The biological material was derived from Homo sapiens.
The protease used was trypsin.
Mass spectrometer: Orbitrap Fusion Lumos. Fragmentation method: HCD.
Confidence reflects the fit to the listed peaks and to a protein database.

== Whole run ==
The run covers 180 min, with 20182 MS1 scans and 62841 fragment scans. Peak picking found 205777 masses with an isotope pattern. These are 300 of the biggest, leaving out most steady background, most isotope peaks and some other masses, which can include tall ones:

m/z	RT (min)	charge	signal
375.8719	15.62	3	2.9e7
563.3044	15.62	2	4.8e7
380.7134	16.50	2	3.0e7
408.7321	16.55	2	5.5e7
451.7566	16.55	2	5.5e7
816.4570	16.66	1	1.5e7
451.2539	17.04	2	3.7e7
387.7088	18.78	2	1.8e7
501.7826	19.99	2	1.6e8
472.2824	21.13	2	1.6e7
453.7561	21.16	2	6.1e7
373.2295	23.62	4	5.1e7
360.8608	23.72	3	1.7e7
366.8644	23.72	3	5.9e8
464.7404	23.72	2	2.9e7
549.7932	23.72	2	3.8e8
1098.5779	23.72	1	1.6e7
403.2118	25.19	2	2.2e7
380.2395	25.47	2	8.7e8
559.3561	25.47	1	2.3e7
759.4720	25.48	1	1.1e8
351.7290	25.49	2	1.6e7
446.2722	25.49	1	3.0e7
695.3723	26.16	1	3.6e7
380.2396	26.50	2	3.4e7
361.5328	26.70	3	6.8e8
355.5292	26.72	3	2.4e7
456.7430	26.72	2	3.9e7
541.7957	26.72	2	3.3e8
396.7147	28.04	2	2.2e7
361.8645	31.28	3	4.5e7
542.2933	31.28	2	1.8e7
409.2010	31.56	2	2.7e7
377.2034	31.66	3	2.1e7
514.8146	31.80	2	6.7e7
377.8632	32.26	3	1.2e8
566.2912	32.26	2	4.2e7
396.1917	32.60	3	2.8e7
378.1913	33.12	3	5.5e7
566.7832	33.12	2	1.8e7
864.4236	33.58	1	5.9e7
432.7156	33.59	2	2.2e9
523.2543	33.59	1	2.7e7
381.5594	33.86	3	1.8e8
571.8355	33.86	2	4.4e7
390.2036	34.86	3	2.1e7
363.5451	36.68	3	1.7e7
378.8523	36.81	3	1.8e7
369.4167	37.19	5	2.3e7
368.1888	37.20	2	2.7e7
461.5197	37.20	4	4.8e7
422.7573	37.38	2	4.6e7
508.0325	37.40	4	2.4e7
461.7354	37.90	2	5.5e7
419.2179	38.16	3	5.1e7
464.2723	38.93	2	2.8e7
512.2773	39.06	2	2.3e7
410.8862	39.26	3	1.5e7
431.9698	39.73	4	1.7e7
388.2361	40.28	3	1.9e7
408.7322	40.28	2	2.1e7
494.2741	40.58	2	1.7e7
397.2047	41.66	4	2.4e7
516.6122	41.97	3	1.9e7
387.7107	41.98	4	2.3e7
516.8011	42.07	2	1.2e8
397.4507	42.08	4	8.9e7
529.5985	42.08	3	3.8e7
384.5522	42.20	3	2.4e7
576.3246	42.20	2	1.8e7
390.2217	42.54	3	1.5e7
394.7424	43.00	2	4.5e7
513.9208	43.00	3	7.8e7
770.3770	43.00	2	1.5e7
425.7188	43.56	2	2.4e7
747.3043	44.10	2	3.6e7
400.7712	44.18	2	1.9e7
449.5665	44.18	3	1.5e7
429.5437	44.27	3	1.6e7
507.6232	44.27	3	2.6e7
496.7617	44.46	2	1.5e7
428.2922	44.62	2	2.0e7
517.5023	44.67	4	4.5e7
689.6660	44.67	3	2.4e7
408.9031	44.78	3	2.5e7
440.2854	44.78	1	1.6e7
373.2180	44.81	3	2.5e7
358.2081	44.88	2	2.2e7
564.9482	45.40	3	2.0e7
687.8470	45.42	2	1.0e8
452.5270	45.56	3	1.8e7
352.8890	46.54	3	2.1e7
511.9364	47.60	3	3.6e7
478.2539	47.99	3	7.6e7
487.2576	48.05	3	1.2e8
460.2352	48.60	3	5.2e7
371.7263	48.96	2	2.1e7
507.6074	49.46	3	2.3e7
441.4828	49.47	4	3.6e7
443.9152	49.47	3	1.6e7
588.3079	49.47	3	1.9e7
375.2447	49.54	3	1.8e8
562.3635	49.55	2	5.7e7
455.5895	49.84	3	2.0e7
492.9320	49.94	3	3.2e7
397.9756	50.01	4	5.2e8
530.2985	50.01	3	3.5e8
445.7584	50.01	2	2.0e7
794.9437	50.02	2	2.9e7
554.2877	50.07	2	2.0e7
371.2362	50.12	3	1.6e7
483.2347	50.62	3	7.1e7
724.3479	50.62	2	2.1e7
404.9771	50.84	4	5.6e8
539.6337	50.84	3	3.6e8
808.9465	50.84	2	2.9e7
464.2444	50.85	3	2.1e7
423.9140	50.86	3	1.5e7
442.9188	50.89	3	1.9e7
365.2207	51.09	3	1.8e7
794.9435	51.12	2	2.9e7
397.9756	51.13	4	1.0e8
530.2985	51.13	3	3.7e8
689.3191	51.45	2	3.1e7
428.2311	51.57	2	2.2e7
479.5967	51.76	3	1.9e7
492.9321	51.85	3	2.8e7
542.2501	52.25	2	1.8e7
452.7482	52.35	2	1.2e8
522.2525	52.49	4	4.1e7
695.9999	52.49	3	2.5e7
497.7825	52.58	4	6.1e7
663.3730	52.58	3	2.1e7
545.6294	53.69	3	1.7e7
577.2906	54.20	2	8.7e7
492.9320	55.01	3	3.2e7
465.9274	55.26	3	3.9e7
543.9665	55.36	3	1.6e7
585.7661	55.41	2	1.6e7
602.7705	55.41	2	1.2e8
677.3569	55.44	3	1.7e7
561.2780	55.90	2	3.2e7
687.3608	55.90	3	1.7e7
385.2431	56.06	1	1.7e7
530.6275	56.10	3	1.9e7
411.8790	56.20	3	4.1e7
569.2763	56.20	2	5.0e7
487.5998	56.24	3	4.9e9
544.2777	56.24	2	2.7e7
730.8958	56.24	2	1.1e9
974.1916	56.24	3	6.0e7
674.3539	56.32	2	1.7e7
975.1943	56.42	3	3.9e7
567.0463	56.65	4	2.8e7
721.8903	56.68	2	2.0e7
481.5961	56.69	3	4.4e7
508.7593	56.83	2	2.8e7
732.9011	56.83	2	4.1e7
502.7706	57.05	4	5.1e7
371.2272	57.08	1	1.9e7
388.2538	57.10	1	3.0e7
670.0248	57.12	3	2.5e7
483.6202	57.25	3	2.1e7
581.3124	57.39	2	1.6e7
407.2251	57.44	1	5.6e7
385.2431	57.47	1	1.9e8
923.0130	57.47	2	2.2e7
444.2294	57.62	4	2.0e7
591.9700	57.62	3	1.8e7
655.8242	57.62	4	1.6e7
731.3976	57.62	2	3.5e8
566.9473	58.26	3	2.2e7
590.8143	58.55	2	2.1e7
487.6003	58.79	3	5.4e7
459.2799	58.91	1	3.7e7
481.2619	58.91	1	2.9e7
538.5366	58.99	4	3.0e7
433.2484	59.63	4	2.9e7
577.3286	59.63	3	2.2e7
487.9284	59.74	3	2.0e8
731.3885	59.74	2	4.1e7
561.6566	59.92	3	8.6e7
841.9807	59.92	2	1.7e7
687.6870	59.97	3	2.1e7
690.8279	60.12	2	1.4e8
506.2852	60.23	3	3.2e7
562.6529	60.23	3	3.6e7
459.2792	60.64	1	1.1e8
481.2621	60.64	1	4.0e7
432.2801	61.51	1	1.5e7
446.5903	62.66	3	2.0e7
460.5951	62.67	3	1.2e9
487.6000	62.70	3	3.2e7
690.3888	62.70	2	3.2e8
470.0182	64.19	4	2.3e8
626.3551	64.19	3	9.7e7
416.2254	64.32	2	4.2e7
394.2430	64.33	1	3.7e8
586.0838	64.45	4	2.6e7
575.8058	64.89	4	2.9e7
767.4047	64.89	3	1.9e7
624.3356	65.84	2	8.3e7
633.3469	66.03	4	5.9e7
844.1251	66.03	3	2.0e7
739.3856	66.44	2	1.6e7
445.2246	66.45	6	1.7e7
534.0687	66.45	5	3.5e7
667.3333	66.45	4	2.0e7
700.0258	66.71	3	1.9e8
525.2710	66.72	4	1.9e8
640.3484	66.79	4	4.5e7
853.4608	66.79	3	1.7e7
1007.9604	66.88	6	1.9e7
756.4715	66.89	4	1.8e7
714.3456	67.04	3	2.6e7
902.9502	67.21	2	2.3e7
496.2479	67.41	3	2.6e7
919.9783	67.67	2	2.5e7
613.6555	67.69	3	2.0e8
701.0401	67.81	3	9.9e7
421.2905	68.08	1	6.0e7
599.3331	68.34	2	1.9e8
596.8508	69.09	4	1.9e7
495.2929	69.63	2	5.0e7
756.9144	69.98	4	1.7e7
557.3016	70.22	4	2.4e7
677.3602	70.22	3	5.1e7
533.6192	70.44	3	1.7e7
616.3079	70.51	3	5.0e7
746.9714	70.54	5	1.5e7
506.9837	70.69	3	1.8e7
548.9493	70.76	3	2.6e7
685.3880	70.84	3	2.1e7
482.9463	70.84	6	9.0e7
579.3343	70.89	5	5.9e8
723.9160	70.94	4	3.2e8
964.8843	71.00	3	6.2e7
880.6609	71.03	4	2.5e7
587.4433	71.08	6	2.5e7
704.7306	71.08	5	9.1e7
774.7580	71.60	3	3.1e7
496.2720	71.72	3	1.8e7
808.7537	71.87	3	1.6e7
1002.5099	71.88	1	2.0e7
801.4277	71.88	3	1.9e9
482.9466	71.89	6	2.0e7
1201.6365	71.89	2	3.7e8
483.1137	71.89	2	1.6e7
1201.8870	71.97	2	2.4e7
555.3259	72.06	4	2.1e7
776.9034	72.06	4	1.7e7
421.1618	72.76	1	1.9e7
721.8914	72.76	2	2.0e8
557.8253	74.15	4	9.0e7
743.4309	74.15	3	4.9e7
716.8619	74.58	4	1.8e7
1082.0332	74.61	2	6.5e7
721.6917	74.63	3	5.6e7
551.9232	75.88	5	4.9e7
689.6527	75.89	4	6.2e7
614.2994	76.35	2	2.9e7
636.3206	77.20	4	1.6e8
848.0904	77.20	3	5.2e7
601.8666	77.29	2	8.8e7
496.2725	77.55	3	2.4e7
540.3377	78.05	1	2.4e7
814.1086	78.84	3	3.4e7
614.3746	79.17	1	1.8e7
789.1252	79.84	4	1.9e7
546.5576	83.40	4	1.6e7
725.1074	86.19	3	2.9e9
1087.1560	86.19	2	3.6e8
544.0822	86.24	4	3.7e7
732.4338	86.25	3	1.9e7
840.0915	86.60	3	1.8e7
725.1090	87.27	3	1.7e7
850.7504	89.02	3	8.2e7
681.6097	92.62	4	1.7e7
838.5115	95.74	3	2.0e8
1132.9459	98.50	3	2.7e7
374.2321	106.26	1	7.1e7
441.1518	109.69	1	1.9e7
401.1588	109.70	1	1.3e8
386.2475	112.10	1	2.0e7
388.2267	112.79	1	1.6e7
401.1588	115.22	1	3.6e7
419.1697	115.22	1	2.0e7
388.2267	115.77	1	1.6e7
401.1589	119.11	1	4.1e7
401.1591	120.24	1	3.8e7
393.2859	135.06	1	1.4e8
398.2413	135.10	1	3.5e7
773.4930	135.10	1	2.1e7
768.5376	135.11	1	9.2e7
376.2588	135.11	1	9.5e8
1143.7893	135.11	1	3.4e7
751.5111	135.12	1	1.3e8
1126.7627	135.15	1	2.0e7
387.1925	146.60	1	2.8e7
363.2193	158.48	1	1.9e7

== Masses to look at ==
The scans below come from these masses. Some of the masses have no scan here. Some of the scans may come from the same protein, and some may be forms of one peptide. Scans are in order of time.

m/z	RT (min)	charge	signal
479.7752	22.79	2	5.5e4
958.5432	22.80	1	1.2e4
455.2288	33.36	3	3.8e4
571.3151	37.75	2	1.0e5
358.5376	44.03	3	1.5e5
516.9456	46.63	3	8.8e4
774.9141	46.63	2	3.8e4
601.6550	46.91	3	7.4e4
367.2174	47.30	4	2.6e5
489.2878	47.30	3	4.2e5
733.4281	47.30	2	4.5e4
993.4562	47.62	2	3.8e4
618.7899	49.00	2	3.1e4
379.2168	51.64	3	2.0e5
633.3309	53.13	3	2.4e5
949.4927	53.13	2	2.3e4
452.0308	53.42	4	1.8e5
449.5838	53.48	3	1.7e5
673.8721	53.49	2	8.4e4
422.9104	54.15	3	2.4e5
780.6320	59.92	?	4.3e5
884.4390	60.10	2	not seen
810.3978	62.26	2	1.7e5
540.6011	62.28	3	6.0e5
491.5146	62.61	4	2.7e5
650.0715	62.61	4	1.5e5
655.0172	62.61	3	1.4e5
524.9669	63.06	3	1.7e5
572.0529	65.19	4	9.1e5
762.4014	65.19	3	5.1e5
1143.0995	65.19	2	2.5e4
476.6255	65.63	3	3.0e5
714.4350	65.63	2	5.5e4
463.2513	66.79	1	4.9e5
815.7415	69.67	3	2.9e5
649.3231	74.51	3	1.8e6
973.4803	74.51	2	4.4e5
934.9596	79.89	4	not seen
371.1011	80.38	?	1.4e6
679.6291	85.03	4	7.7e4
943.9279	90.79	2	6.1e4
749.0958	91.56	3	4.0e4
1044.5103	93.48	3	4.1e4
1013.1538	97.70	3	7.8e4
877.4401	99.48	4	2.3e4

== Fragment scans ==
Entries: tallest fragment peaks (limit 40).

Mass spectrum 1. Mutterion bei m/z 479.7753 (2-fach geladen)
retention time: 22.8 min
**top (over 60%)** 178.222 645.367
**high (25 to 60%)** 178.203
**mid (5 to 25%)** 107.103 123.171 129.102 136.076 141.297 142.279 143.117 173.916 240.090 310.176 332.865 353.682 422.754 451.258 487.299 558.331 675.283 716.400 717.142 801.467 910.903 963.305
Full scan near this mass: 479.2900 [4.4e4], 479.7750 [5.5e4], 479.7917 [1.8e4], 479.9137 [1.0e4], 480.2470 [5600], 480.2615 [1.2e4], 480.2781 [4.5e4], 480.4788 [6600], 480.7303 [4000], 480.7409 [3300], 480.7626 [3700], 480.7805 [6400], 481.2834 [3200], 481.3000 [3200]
Best candidate: K[GG]ASAAQLR
Certainty: 0.99
Source protein: NEDD8-conjugating enzyme Ubc12 (UBE2M, P61081)
Annotation:
487.299,y4
558.331,y5
645.367,y6
716.400,y7

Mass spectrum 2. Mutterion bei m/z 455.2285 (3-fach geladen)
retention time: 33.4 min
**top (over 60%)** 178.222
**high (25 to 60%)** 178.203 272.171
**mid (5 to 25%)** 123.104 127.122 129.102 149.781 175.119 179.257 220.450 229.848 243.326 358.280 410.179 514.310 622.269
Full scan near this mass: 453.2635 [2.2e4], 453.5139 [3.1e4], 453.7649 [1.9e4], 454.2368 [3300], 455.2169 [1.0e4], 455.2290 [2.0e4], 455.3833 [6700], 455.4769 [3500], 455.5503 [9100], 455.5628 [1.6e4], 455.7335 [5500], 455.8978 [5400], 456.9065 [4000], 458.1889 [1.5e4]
Best candidate: SAHNPDDIK[GG]PR
Certainty: 0.99
Source protein: Protein CASC3 (CASC3, O15234)
Annotation:
175.119,y1
272.171,y2
410.179,b4
514.310,y3

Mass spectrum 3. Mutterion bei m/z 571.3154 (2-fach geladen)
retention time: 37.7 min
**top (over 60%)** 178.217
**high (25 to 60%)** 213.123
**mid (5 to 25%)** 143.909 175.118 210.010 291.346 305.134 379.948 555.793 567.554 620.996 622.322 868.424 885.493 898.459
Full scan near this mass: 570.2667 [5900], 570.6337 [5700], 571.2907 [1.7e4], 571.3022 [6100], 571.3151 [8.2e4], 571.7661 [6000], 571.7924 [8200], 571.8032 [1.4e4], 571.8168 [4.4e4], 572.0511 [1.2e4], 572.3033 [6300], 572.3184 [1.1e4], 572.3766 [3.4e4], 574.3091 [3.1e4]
Best candidate: unidentified

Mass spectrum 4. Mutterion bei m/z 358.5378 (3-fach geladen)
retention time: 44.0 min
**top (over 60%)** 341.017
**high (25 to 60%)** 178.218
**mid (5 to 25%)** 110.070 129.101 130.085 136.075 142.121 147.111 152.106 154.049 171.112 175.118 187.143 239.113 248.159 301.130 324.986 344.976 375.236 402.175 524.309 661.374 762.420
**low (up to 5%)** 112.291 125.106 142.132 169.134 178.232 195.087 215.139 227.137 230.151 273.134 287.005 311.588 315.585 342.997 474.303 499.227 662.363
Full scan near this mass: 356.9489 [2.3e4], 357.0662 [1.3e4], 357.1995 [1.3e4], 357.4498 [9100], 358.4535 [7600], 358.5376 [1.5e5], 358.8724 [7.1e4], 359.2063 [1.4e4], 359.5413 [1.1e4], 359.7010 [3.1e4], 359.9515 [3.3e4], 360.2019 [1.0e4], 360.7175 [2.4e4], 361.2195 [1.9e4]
Best candidate: unknown

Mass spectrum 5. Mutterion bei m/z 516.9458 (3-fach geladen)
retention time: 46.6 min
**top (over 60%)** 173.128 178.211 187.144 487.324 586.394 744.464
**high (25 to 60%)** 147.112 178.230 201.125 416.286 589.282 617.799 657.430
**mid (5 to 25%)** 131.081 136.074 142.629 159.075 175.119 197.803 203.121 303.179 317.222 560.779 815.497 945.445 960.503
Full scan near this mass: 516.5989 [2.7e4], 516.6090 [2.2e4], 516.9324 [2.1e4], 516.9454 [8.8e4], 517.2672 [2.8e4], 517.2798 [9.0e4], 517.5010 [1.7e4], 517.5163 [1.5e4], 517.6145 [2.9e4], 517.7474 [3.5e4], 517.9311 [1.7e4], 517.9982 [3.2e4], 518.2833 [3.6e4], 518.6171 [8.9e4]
Best candidate: TSK[GG]DTSASAVAVGLK
Certainty: 0.99
Source protein: Trifunctional enzyme subunit alpha, mitochondrial (HADHA, P40939)
Annotation:
147.112,y1
317.222,y3
416.286,y4
487.324,y5
586.394,y6
657.430,y7
744.464,y8
815.497,y9

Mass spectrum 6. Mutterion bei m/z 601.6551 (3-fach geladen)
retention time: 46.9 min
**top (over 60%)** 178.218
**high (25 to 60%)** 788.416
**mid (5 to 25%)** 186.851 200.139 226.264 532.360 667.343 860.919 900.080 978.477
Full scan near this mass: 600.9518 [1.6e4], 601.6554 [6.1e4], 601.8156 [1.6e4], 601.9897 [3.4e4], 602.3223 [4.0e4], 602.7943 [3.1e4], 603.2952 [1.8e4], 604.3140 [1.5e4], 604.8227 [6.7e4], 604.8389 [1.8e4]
Best candidate: NIK[GG]LLETTEEDKQK
Certainty: 0.60
Source protein: tRNA methyltransferase 10 homolog C (TRMT10C, Q7L0Y3), if the peptide is right
Annotation:
200.139,a2
667.343,y11^2
788.416,y12^2
978.477,y8

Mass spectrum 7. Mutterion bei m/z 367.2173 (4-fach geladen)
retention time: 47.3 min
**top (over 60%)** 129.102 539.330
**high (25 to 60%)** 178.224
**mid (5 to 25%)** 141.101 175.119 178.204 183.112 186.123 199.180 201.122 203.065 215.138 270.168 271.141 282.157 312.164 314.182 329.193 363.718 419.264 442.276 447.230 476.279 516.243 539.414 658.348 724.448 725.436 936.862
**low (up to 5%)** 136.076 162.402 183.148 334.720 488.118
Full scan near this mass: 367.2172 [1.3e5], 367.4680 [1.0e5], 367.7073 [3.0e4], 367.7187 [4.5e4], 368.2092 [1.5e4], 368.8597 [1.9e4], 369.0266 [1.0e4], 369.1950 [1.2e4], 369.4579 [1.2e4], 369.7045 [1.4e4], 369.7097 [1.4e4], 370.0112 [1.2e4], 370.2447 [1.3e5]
Best candidate: AK[GG]SDLLGKPLGPR
Certainty: 0.99
Source protein: Isoform 2 of Ribonucleoprotein PTB-binding 1 (RAVER1, Q8IY67-2) (or a close relative)
Annotation:
175.119,y1
186.123,int. GK
203.065,int. SD
270.168,y5^2
312.164,y3-NH3
314.182,b2
329.193,y3
419.264,y8^2
442.276,y4
516.243,b4
539.330,y5
724.448,y7

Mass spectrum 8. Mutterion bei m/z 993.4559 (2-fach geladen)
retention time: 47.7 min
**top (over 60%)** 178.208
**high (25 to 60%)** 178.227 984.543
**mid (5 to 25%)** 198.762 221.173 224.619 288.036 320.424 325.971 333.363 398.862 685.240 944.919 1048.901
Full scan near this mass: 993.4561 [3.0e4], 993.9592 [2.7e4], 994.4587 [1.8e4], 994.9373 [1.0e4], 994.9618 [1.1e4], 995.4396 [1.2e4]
Best candidate: [Gln->pyro-Glu]-QSGDGQESTEPVENK[GG]VGK
Certainty: 0.55
Other possibilities: [Gln->pyro-Glu]-QSGDGQESTEPVENKVGK[GG] 0.05
Source protein: Protein CASC3 (CASC3, O15234), if the peptide is right
Annotation (top candidate):
685.240,b7
984.543,y8

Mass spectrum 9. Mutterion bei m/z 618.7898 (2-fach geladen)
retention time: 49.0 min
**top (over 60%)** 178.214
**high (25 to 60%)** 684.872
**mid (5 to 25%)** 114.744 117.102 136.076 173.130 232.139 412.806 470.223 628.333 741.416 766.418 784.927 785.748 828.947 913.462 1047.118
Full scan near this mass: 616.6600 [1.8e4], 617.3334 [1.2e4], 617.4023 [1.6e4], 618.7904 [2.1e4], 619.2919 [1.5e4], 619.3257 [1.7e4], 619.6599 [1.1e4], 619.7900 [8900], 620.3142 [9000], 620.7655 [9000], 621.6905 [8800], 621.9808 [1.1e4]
Best candidate: YC[Carbamidomethyl]FVDK[GG]YK
Certainty: 0.70
Other possibilities: YC[Carbamidomethyl]FVDKYK[GG] 0.15
Source protein: Isoform 2 of Ribonucleoprotein PTB-binding 1 (RAVER1, Q8IY67-2) (or a close relative)
Annotation (top candidate):
136.076,immonium Y
766.418,y5
913.462,y6

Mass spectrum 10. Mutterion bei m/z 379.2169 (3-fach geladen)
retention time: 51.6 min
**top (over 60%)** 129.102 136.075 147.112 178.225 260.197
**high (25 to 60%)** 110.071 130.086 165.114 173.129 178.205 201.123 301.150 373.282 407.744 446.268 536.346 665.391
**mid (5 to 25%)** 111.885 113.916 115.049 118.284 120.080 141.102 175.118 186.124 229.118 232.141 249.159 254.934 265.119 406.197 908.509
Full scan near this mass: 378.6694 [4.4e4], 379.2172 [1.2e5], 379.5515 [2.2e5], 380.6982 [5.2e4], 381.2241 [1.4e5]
Best candidate: IDK[GG]EYLLK
Certainty: 0.98
Source protein: Diamine acetyltransferase 1 (SAT1, P21673)
Annotation:
129.102,y1-H2O
130.086,y1-NH3
136.075,immonium Y
147.112,y1
201.123,a2
229.118,b2
260.197,y2
373.282,y3
406.197,int. EYL
536.346,y4
665.391,y5

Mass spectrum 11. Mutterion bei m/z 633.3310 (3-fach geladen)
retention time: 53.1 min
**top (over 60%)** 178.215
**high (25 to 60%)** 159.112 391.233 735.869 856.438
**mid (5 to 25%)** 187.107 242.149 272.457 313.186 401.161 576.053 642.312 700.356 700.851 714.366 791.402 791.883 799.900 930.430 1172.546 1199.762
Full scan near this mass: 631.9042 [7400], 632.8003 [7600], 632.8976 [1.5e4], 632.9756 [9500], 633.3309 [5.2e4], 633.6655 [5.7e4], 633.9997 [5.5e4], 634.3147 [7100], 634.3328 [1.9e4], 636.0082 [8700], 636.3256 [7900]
Best candidate: SVLQAVQK[GG]TDEGHPFK
Certainty: 0.90
Source protein: Reticulon-1 (RTN1, Q16799)
Annotation:
159.112,a2
187.107,b2
242.149,int. LQ
313.186,int. LQA
391.233,y3
700.356,y11^2
735.869,y12^2
799.900,y13^2
856.438,y14^2
930.430,y8

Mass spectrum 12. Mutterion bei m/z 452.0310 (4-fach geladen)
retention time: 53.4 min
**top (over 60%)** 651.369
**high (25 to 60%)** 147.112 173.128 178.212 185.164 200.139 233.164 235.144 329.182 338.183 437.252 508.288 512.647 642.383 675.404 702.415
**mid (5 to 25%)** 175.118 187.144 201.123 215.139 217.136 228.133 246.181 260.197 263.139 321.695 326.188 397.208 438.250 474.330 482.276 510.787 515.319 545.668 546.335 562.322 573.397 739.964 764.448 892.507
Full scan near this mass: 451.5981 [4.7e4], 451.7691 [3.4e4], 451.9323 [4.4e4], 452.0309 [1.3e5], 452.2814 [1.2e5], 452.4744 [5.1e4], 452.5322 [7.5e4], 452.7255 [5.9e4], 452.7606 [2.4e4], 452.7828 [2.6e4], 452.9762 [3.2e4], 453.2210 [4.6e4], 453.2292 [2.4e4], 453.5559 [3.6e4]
Best candidate: IVK[GG]ANKLDHVVTIIK
Certainty: 0.55
Other possibilities: IVKANK[GG]LDHVVTIIK 0.35
Source protein: Protein arginine N-methyltransferase 1 (PRMT1, Q99873)
Annotation (top candidate):
147.112,y1
185.164,a2
187.144,y3^2
260.197,y2
474.330,y4
573.397,y5
764.448,b13-H2O^2

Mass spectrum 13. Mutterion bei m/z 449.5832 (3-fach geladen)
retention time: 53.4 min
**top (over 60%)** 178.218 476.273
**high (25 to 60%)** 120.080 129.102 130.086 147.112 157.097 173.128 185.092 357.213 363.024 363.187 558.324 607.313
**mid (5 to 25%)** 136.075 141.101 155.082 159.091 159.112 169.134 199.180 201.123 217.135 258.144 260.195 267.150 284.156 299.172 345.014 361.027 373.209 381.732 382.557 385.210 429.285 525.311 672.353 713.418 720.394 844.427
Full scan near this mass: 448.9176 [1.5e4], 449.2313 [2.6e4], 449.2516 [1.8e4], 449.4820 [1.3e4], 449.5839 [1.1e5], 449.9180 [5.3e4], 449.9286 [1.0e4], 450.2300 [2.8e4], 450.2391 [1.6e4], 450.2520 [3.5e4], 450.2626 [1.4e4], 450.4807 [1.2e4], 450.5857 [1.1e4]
Best candidate: SPVTK[GG]IMLSEK
Certainty: 0.99
Source protein: BTB/POZ domain-containing protein KCTD3 (KCTD3, Q9Y597) (or a close relative)
Annotation:
129.102,y1-H2O
130.086,y1-NH3
147.112,y1
157.097,a2
185.092,b2
258.144,y2-H2O
284.156,b3
357.213,a4
363.187,y3
385.210,b4
476.273,y4
607.313,y5
720.394,y6

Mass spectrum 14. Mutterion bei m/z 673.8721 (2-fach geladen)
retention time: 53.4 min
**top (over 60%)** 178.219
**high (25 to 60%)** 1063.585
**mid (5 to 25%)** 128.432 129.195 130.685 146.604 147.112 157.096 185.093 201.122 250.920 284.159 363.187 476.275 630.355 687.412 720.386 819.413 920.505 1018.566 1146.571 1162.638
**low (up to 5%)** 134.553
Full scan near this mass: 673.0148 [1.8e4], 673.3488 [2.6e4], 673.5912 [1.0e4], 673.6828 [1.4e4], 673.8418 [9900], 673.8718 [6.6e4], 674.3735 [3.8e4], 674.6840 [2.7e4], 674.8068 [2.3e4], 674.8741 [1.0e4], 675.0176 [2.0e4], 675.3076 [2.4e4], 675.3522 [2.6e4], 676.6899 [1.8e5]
Same neutral mass as scan 13, in a different charge state and at about the same time. Recurring here: that scan's b2, b3, y1, y3, y4 and y6.
Best candidate: SPVTK[GG]IMLSEK
Certainty: 0.99
Source protein: BTB/POZ domain-containing protein KCTD3 (KCTD3, Q9Y597) (or a close relative)
Annotation:
147.112,y1
157.096,a2
185.093,b2
201.122,int. VT
284.159,b3
363.187,y3
476.275,y4
630.355,y10^2
720.386,y6
1063.585,y8
1162.638,y9

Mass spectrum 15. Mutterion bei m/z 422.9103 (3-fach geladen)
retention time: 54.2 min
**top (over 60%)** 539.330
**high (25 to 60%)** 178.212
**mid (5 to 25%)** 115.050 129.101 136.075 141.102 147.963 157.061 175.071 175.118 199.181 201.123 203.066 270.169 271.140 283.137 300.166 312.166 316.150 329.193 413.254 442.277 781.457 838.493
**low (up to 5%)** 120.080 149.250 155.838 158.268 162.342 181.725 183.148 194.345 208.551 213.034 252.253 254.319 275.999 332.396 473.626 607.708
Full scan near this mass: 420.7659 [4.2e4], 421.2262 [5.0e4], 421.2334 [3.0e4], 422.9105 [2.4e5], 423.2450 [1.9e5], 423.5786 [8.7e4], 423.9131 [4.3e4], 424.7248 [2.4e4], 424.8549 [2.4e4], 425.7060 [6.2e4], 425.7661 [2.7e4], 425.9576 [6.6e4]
Against scan 7, this peptide measures about 199.13 Da lighter. The peaks in common include that scan's y1, y3, y4, y5 and y5^2.
Best candidate: SDLLGK[GG]PLGPR
Certainty: 0.99
Source protein: Isoform 2 of Ribonucleoprotein PTB-binding 1 (RAVER1, Q8IY67-2) (or a close relative)
Annotation:
175.071,a2
175.118,y1
203.066,b2
270.169,y5^2
300.166,int. GK[GG]
312.166,y3-NH3
316.150,b3
329.193,y3
413.254,int. LGK[GG]
442.277,y4
539.330,y5
781.457,y6
838.493,y7

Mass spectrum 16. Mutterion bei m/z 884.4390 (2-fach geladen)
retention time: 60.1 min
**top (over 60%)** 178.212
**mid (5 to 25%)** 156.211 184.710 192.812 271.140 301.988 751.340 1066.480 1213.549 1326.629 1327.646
Best candidate: AK[GG]QLFTDVATGEMSR
Certainty: 0.90
Source protein: Tetratricopeptide repeat protein 27 (TTC27, Q6P3X3)
Annotation:
751.340,y7
1066.480,y10
1213.549,y11
1326.629,y12

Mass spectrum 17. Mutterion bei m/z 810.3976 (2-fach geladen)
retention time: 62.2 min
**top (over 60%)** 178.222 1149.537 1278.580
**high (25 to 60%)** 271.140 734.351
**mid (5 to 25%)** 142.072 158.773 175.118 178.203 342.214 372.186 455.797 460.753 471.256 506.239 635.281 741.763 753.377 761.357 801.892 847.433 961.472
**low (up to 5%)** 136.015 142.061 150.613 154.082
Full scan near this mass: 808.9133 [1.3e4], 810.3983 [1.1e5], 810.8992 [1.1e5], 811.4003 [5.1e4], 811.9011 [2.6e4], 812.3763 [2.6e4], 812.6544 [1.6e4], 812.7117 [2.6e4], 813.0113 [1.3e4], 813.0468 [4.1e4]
Best candidate: VK[GG]EGMNIVEAMER
Certainty: 0.99
Source protein: Peptidyl-prolyl cis-trans isomerase A (PPIA, P62937)
Annotation:
175.118,y1
342.214,b2
372.186,int. K[GG]E
471.256,b3
506.239,y4
635.281,y5
734.351,y6
847.433,y7
961.472,y8
1149.537,y10
1278.580,y11

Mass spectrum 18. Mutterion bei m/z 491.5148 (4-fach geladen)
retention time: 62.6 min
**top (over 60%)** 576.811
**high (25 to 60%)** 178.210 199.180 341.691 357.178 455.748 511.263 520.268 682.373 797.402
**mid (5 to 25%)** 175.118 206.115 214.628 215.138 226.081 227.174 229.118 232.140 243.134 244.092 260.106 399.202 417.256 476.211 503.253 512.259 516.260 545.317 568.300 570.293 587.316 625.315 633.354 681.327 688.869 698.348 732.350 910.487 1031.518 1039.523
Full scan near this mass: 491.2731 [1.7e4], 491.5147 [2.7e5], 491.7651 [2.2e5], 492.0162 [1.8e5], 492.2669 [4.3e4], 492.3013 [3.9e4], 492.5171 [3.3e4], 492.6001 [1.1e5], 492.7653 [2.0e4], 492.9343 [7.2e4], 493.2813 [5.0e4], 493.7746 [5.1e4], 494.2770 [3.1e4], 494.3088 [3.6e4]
Best candidate: IDQVNQLLELDHQK[GG]R
Certainty: 0.99
Source protein: COP9 signalosome complex subunit 2 (COPS2, P61201)
Annotation:
175.118,y1
199.180,int. LL-CO
215.138,int. LE-CO
227.174,int. LL
229.118,b2
243.134,int. LE
244.092,int. DQ
341.691,y4^2
357.178,b3
399.202,y5^2
417.256,y2
455.748,y6^2
511.263,y7-H2O^2
520.268,y7^2
545.317,y3
568.300,y8-NH3^2
570.293,b5
576.811,y8^2
633.354,y9^2
681.327,b6-NH3
682.373,y4
688.869,y10-NH3^2
698.348,b6
797.402,y5
910.487,y6
1039.523,y7

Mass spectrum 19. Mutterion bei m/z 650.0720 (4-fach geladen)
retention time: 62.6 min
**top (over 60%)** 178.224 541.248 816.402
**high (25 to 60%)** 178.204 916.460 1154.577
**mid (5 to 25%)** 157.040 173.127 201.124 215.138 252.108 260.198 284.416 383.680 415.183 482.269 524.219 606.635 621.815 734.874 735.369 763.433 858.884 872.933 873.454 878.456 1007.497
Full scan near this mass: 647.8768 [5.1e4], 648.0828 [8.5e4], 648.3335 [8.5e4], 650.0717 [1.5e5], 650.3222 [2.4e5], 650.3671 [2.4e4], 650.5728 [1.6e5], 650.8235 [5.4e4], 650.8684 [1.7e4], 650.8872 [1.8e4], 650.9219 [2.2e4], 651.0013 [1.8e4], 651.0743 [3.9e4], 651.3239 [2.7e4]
Best candidate: HNGTGGK[GG]SIYGEKFEDENFILK
Certainty: 0.99
Source protein: Peptidyl-prolyl cis-trans isomerase A (PPIA, P62937)
Annotation:
173.127,int. SI-CO
201.124,int. SI
252.108,b2
260.198,y2
383.680,b7^2
524.219,b6
734.874,y12^2
735.369,y12^2 M+1
763.433,y6
816.402,y13^2
872.933,y14^2
878.456,y7
916.460,y15^2
1007.497,y8
1154.577,y9

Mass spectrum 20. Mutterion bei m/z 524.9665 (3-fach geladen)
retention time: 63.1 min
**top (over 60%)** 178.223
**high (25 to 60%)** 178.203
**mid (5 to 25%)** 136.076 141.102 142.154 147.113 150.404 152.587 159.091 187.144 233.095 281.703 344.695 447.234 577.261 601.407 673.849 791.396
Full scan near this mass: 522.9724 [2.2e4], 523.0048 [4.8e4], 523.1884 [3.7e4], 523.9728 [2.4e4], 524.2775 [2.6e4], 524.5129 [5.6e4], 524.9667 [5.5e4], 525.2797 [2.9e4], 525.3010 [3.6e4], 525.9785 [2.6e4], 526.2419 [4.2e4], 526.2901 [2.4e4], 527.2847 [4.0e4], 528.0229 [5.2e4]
Best candidate: unknown

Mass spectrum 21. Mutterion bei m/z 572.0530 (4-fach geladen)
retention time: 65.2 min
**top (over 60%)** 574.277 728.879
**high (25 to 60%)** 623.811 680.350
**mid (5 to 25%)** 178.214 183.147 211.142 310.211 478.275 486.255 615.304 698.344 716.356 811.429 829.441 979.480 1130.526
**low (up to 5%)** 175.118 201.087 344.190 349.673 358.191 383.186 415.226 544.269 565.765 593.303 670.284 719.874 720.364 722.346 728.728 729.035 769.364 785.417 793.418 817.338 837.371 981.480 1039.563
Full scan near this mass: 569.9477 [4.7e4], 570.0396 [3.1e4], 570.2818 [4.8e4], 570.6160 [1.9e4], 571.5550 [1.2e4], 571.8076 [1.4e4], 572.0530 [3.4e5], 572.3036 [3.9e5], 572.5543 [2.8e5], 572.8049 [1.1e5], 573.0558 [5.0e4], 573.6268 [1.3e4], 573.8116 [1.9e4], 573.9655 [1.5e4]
Best candidate: TK[GG]AEATIPLVPGRDEDFVGR
Certainty: 0.99
Source protein: NEDD4 family-interacting protein 1 (NDFIP1, Q9BT67)
Annotation:
175.118,y1
183.147,int. IP-CO
201.087,int. AE
211.142,int. IP
310.211,int. PLV
344.190,b2
349.673,b6-H2O^2
383.186,y10^3
415.226,b3
478.275,y4
486.255,y13^3
544.269,b4
565.765,y10-NH3^2
574.277,y10^2
593.303,y5
615.304,b5
623.811,y11^2
680.350,y12^2
698.344,b6-H2O
716.356,b6
719.874,y13-H2O^2
720.364,y13-NH3^2
722.346,y6
728.879,y13^2
785.417,y14^2
811.429,b7-H2O
829.441,b7
837.371,y7
1039.563,b9
1130.526,y10-NH3

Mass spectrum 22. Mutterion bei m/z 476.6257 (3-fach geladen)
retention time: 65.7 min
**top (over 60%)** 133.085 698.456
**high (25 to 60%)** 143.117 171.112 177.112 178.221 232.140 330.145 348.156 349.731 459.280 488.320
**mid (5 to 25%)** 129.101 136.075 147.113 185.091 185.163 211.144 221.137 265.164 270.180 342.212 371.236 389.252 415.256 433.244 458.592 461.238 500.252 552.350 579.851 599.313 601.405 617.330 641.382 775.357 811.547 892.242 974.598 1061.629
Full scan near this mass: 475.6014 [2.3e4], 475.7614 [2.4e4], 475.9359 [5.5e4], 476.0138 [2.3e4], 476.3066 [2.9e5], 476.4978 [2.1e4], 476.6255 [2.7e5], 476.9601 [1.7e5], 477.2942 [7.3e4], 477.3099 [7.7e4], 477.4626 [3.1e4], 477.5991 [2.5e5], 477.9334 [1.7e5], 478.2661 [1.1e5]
Best candidate: AVVPSYIPLVK[GG]K
Certainty: 0.99
Source protein: Oxygen-dependent coproporphyrinogen-III oxidase, mitochondrial (CPOX, P36551)
Annotation:
129.101,y1-H2O
136.075,immonium Y
143.117,a2
147.113,y1
171.112,b2
185.091,int. PS
211.144,int. IP
270.180,b3
330.145,int. PSY-H2O
342.212,int. VK[GG]
348.156,int. PSY
349.731,y5^2
389.252,y2
461.238,int. PSYI
488.320,y3
552.350,int. PLVK[GG]
579.851,y9^2
599.313,b6-H2O
601.405,y4
617.330,b6
641.382,b11^2
698.456,y5
811.547,y6
974.598,y7
1061.629,y8

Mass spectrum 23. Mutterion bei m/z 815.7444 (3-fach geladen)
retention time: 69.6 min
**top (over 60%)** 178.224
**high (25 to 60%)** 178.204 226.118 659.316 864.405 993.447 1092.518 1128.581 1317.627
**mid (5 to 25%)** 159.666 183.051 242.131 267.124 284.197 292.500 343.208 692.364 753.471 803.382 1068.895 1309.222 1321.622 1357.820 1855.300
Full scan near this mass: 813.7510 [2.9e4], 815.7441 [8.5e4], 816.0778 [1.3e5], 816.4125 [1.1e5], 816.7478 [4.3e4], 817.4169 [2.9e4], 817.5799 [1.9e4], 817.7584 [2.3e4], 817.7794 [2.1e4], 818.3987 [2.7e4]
Best candidate: K[GG]NVLLANSSSPQVEGDFAMAPR
Certainty: 0.90
Source protein: Protein angel homolog 1 (ANGEL1, Q9UNK9)
Annotation:
226.118,int. PQ
343.208,y3
659.316,y12^2
692.364,y6
753.471,b6
864.405,y8
993.447,y9
1092.518,y10
1317.627,y12

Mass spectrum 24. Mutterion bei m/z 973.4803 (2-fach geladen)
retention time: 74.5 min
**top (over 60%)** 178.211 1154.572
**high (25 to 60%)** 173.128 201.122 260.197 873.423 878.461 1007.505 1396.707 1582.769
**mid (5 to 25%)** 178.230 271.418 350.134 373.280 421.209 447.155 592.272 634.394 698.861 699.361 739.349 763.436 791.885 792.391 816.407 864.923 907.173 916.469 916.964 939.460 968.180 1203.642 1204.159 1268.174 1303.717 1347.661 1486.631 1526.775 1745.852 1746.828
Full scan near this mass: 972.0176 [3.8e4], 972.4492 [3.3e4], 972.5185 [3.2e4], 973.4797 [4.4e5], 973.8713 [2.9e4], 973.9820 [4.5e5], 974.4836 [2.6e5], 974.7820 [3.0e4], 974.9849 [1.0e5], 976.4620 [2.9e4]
Relative to scan 19, this peptide measures about 651.31 Da lighter. Shared peaks include that scan's y2, y6, y7, y8 and y9.
Best candidate: SIYGEK[GG]FEDENFILK
Certainty: 0.99
Source protein: Peptidyl-prolyl cis-trans isomerase A (PPIA, P62937)
Annotation:
173.128,a2
201.122,b2
260.197,y2
350.134,int. YGE
373.280,y3
421.209,b4
592.272,b9^2
634.394,y5
698.861,y10^2
699.361,y10^2 M+1
763.436,y6
791.885,y12^2
792.391,b6
873.423,y13^2
878.461,y7
939.460,b7
1007.505,y8
1154.572,y9
1396.707,y10
1582.769,y12
1745.852,y13

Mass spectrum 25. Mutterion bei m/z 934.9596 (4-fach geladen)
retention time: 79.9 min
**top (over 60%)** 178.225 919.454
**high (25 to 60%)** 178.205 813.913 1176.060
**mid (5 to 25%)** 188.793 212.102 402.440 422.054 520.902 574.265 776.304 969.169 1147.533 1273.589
Best candidate: SGIPLPNESSQYIGPDMLPNPSLNTK[GG]ADDSHTVK
Certainty: 0.50
Other possibilities: SGIPLPNESSQYIGPDMLPNPSLNTKADDSHTVK[GG] 0.10
Source protein: Transcription factor HIVEP2 (HIVEP2, P31629), if the peptide is right
Annotation (top candidate):
813.913,y14^2
919.454,y16^2
1176.060,y21^2
1273.589,b12

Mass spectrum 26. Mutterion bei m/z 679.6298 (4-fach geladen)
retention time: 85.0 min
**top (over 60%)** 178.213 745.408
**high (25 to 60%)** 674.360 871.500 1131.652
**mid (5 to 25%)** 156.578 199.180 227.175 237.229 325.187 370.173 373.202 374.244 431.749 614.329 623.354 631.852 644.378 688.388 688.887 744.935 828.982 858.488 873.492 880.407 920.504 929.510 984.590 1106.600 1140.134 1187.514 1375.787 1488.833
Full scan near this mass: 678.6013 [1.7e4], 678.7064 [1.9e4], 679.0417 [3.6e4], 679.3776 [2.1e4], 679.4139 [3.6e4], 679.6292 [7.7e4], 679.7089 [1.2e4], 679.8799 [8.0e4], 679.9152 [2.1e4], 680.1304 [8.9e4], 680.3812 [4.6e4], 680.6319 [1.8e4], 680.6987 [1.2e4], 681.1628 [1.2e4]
Best candidate: IPLNPYLNLHSLLPASNLAGK[GG]EAR
Certainty: 0.90
Source protein: Isoform 2 of Ribonucleoprotein PTB-binding 1 (RAVER1, Q8IY67-2)
Annotation:
199.180,int. LL-CO
227.175,int. LL
325.187,int. PLN
370.173,int. PASN
373.202,y6^2
614.329,y11^2
631.852,b11^2
674.360,y5
688.388,b12^2
688.887,b12^2 M+1
744.935,b13^2
745.408,y6
828.982,b15^2
858.488,y7
920.504,b17-H2O^2
929.510,b17^2
1375.787,b12
1488.833,b13

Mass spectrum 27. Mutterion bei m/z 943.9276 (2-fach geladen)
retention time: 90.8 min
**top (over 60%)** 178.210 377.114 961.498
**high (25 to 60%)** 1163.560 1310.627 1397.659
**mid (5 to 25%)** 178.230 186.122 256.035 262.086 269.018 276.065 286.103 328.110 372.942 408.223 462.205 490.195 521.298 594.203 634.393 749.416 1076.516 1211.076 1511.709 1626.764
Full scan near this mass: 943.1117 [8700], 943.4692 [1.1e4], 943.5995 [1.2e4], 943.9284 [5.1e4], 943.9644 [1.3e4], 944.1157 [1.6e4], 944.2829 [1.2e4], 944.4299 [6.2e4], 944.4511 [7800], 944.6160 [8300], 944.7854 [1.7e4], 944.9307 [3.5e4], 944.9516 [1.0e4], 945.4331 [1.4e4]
Best candidate: TC[Carbamidomethyl]DISFSDPDDLLNFK
Certainty: 0.99
Source protein: NEDD8-conjugating enzyme Ubc12 (UBE2M, P61081)
Annotation:
262.086,b2
276.065,int. C[Carbamidomethyl]D
377.114,b3
408.223,y3
462.205,a4
490.195,b4
634.393,y5
749.416,y6
961.498,y8
1076.516,y9
1163.560,y10
1310.627,y11
1397.659,y12

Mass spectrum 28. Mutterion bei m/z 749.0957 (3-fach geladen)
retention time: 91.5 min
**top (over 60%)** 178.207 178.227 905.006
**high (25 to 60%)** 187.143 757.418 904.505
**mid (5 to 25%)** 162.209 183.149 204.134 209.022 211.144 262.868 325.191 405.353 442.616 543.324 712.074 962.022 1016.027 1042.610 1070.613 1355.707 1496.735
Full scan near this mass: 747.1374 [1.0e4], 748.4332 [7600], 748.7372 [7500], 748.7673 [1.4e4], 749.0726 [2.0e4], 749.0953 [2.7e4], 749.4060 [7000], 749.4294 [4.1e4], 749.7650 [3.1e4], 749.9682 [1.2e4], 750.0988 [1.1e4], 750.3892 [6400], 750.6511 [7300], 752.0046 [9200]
Best candidate: IPLNPYLNLHSLLPASNLAGK
Certainty: 0.90
Source protein: Isoform 2 of Ribonucleoprotein PTB-binding 1 (RAVER1, Q8IY67-2)
Annotation:
183.149,a2
204.134,y2
211.144,b2
757.418,y8
904.505,y17^2
905.006,y17^2 M+1
1070.613,y11

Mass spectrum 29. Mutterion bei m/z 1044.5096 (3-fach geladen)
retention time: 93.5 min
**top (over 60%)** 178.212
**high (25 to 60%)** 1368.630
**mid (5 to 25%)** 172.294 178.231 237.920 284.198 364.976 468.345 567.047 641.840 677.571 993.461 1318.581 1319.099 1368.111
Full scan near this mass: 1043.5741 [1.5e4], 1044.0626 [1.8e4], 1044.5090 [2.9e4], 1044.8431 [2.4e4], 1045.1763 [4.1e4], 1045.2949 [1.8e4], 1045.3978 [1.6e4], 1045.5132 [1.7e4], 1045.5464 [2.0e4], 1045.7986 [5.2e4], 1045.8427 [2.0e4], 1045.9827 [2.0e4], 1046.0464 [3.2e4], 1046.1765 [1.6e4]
Best candidate: VAILVDDMADTC[Carbamidomethyl]GTIC[Carbamidomethyl]HAADK[GG]LLSAGATK
Certainty: 0.50
Other possibilities: VAILVDDMADTC[Carbamidomethyl]GTIC[Carbamidomethyl]HAADKLLSAGATK[GG] 0.05
Source protein: Ribose-phosphate pyrophosphokinase 2 (PRPS2, P11908), if the peptide is right
Annotation (top candidate):
284.198,b3
1318.581,y24^2
1368.111,y25^2

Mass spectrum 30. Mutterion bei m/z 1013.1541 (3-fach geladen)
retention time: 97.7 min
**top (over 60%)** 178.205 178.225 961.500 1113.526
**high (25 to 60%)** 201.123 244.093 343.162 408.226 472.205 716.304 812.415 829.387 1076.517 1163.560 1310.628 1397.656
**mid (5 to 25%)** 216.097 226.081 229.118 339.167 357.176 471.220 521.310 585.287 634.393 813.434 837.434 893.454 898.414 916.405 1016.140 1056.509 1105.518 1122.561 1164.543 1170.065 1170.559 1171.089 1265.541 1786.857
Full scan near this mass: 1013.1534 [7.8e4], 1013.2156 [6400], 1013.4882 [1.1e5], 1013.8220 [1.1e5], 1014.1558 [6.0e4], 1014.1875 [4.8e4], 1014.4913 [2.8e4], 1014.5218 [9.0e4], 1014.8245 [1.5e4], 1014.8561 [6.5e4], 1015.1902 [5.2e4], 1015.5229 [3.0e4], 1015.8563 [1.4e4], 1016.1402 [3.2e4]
Relative to scan 27, the neutral mass is about 1150.60 Da heavier. Shared peaks include that scan's y3, y5, y8, y9, y10, y11 and y12.
Best candidate: DINELNLPK[GG]TC[Carbamidomethyl]DISFSDPDDLLNFK
Certainty: 0.99
Source protein: NEDD8-conjugating enzyme Ubc12 (UBE2M, P61081)
Annotation:
201.123,a2
216.097,int. NE-CO
226.081,int. NE-H2O
229.118,b2
244.093,int. NE
339.167,int. INE-H2O
343.162,b3
357.176,int. INE
408.226,y3
471.220,int. NELN
472.205,b4
521.310,y4
585.287,b5
634.393,y5
716.304,int. PK[GG]TC[Carbamidomethyl]D
812.415,b7
829.387,int. PK[GG]TC[Carbamidomethyl]DI
961.500,y8
1076.517,y9
1113.526,y18^2
1163.560,y10
1170.065,y19^2
1170.559,y19^2 M+1
1310.628,y11
1397.656,y12

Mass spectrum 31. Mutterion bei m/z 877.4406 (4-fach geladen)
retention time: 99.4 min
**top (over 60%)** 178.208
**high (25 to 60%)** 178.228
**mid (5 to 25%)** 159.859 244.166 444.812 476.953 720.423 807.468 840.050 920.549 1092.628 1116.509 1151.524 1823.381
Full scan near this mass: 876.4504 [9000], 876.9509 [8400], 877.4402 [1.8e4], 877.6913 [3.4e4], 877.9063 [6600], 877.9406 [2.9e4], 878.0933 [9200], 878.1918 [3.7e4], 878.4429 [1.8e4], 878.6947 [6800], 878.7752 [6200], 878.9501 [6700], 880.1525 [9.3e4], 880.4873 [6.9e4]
Best candidate: M[Oxidation]K[GG]DNDLLVTELYHDPSNDAITALSVYLTPK
Certainty: 0.60
Source protein: BTB/POZ domain-containing protein KCTD3 (KCTD3, Q9Y597), if the peptide is right
Annotation:
244.166,y2
720.423,y6
807.468,y7
920.549,y8
1092.628,y10
1151.524,b19^2

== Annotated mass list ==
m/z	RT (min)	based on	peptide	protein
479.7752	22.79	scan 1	K[GG]ASAAQLR	UBE2M
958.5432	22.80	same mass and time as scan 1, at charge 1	K[GG]ASAAQLR	UBE2M
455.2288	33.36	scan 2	SAHNPDDIK[GG]PR	CASC3
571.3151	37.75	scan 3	not assigned	-
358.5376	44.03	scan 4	not assigned	-
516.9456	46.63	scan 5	TSK[GG]DTSASAVAVGLK	HADHA
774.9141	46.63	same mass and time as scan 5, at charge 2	TSK[GG]DTSASAVAVGLK	HADHA
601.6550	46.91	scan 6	NIK[GG]LLETTEEDKQK (uncertain)	TRMT10C, if the peptide is right
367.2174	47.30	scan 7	AK[GG]SDLLGKPLGPR	RAVER1 (or a close relative)
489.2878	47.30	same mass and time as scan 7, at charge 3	AK[GG]SDLLGKPLGPR	RAVER1 (or a close relative)
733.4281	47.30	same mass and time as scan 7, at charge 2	AK[GG]SDLLGKPLGPR	RAVER1 (or a close relative)
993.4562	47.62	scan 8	[Gln->pyro-Glu]-QSGDGQESTEPVENK[GG]VGK (uncertain)	CASC3, if the peptide is right
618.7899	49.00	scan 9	YC[Carbamidomethyl]FVDK[GG]YK (site uncertain)	RAVER1 (or a close relative)
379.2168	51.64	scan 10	IDK[GG]EYLLK	SAT1
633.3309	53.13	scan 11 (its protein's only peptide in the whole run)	SVLQAVQK[GG]TDEGHPFK	RTN1 (rests on one peptide)
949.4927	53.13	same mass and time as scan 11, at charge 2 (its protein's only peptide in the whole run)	SVLQAVQK[GG]TDEGHPFK	RTN1 (rests on one peptide)
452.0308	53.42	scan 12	IVK[GG]ANKLDHVVTIIK (site uncertain)	PRMT1
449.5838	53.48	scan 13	SPVTK[GG]IMLSEK	KCTD3 (or a close relative)
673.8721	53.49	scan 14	SPVTK[GG]IMLSEK	KCTD3 (or a close relative)
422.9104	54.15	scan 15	SDLLGK[GG]PLGPR	RAVER1 (or a close relative)
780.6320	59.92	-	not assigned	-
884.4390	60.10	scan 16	AK[GG]QLFTDVATGEMSR	TTC27
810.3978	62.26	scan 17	VK[GG]EGMNIVEAMER	PPIA
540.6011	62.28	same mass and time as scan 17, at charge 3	VK[GG]EGMNIVEAMER	PPIA
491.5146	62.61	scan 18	IDQVNQLLELDHQK[GG]R	COPS2
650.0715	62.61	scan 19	HNGTGGK[GG]SIYGEKFEDENFILK	PPIA
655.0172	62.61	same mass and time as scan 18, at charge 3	IDQVNQLLELDHQK[GG]R	COPS2
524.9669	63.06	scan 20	not assigned	-
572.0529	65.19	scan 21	TK[GG]AEATIPLVPGRDEDFVGR	NDFIP1
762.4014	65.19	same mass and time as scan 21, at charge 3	TK[GG]AEATIPLVPGRDEDFVGR	NDFIP1
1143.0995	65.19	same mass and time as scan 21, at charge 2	TK[GG]AEATIPLVPGRDEDFVGR	NDFIP1
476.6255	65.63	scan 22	AVVPSYIPLVK[GG]K	CPOX
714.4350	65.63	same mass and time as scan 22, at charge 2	AVVPSYIPLVK[GG]K	CPOX
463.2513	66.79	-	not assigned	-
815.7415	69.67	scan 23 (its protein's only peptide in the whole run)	K[GG]NVLLANSSSPQVEGDFAMAPR	ANGEL1 (rests on one peptide)
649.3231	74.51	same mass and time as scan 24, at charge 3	SIYGEK[GG]FEDENFILK	PPIA
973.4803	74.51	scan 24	SIYGEK[GG]FEDENFILK	PPIA
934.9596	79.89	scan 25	SGIPLPNESSQYIGPDMLPNPSLNTK[GG]ADDSHTVK (uncertain)	HIVEP2, if the peptide is right
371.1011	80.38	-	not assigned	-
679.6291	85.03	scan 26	IPLNPYLNLHSLLPASNLAGK[GG]EAR	RAVER1
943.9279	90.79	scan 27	TC[Carbamidomethyl]DISFSDPDDLLNFK	UBE2M
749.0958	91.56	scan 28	IPLNPYLNLHSLLPASNLAGK	RAVER1
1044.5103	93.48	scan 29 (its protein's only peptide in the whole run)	VAILVDDMADTC[Carbamidomethyl]GTIC[Carbamidomethyl]HAADK[GG]LLSAGATK (uncertain)	PRPS2, if the peptide is right (rests on one peptide)
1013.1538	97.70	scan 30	DINELNLPK[GG]TC[Carbamidomethyl]DISFSDPDDLLNFK	UBE2M
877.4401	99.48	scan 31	M[Oxidation]K[GG]DNDLLVTELYHDPSNDAITALSVYLTPK (uncertain)	KCTD3, if the peptide is right

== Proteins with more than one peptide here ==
- Scans 1, 27 and 30: 3 peptides of NEDD8-conjugating enzyme Ubc12 (UBE2M, P61081). These scans cover residues 26-33 and 37-61 of its 183 residues.
- Scans 7, 9, 15, 26 and 28: 5 peptides of Isoform 2 of Ribonucleoprotein PTB-binding 1 (RAVER1, Q8IY67-2). These scans cover residues 86-93, 189-201 and 504-527 of its 739 residues. 3 of the peptides could also come from a close relative.
- Scans 17, 19 and 24: 3 peptides of Peptidyl-prolyl cis-trans isomerase A (PPIA, P62937). These scans cover residues 70-91 and 132-144 of its 165 residues.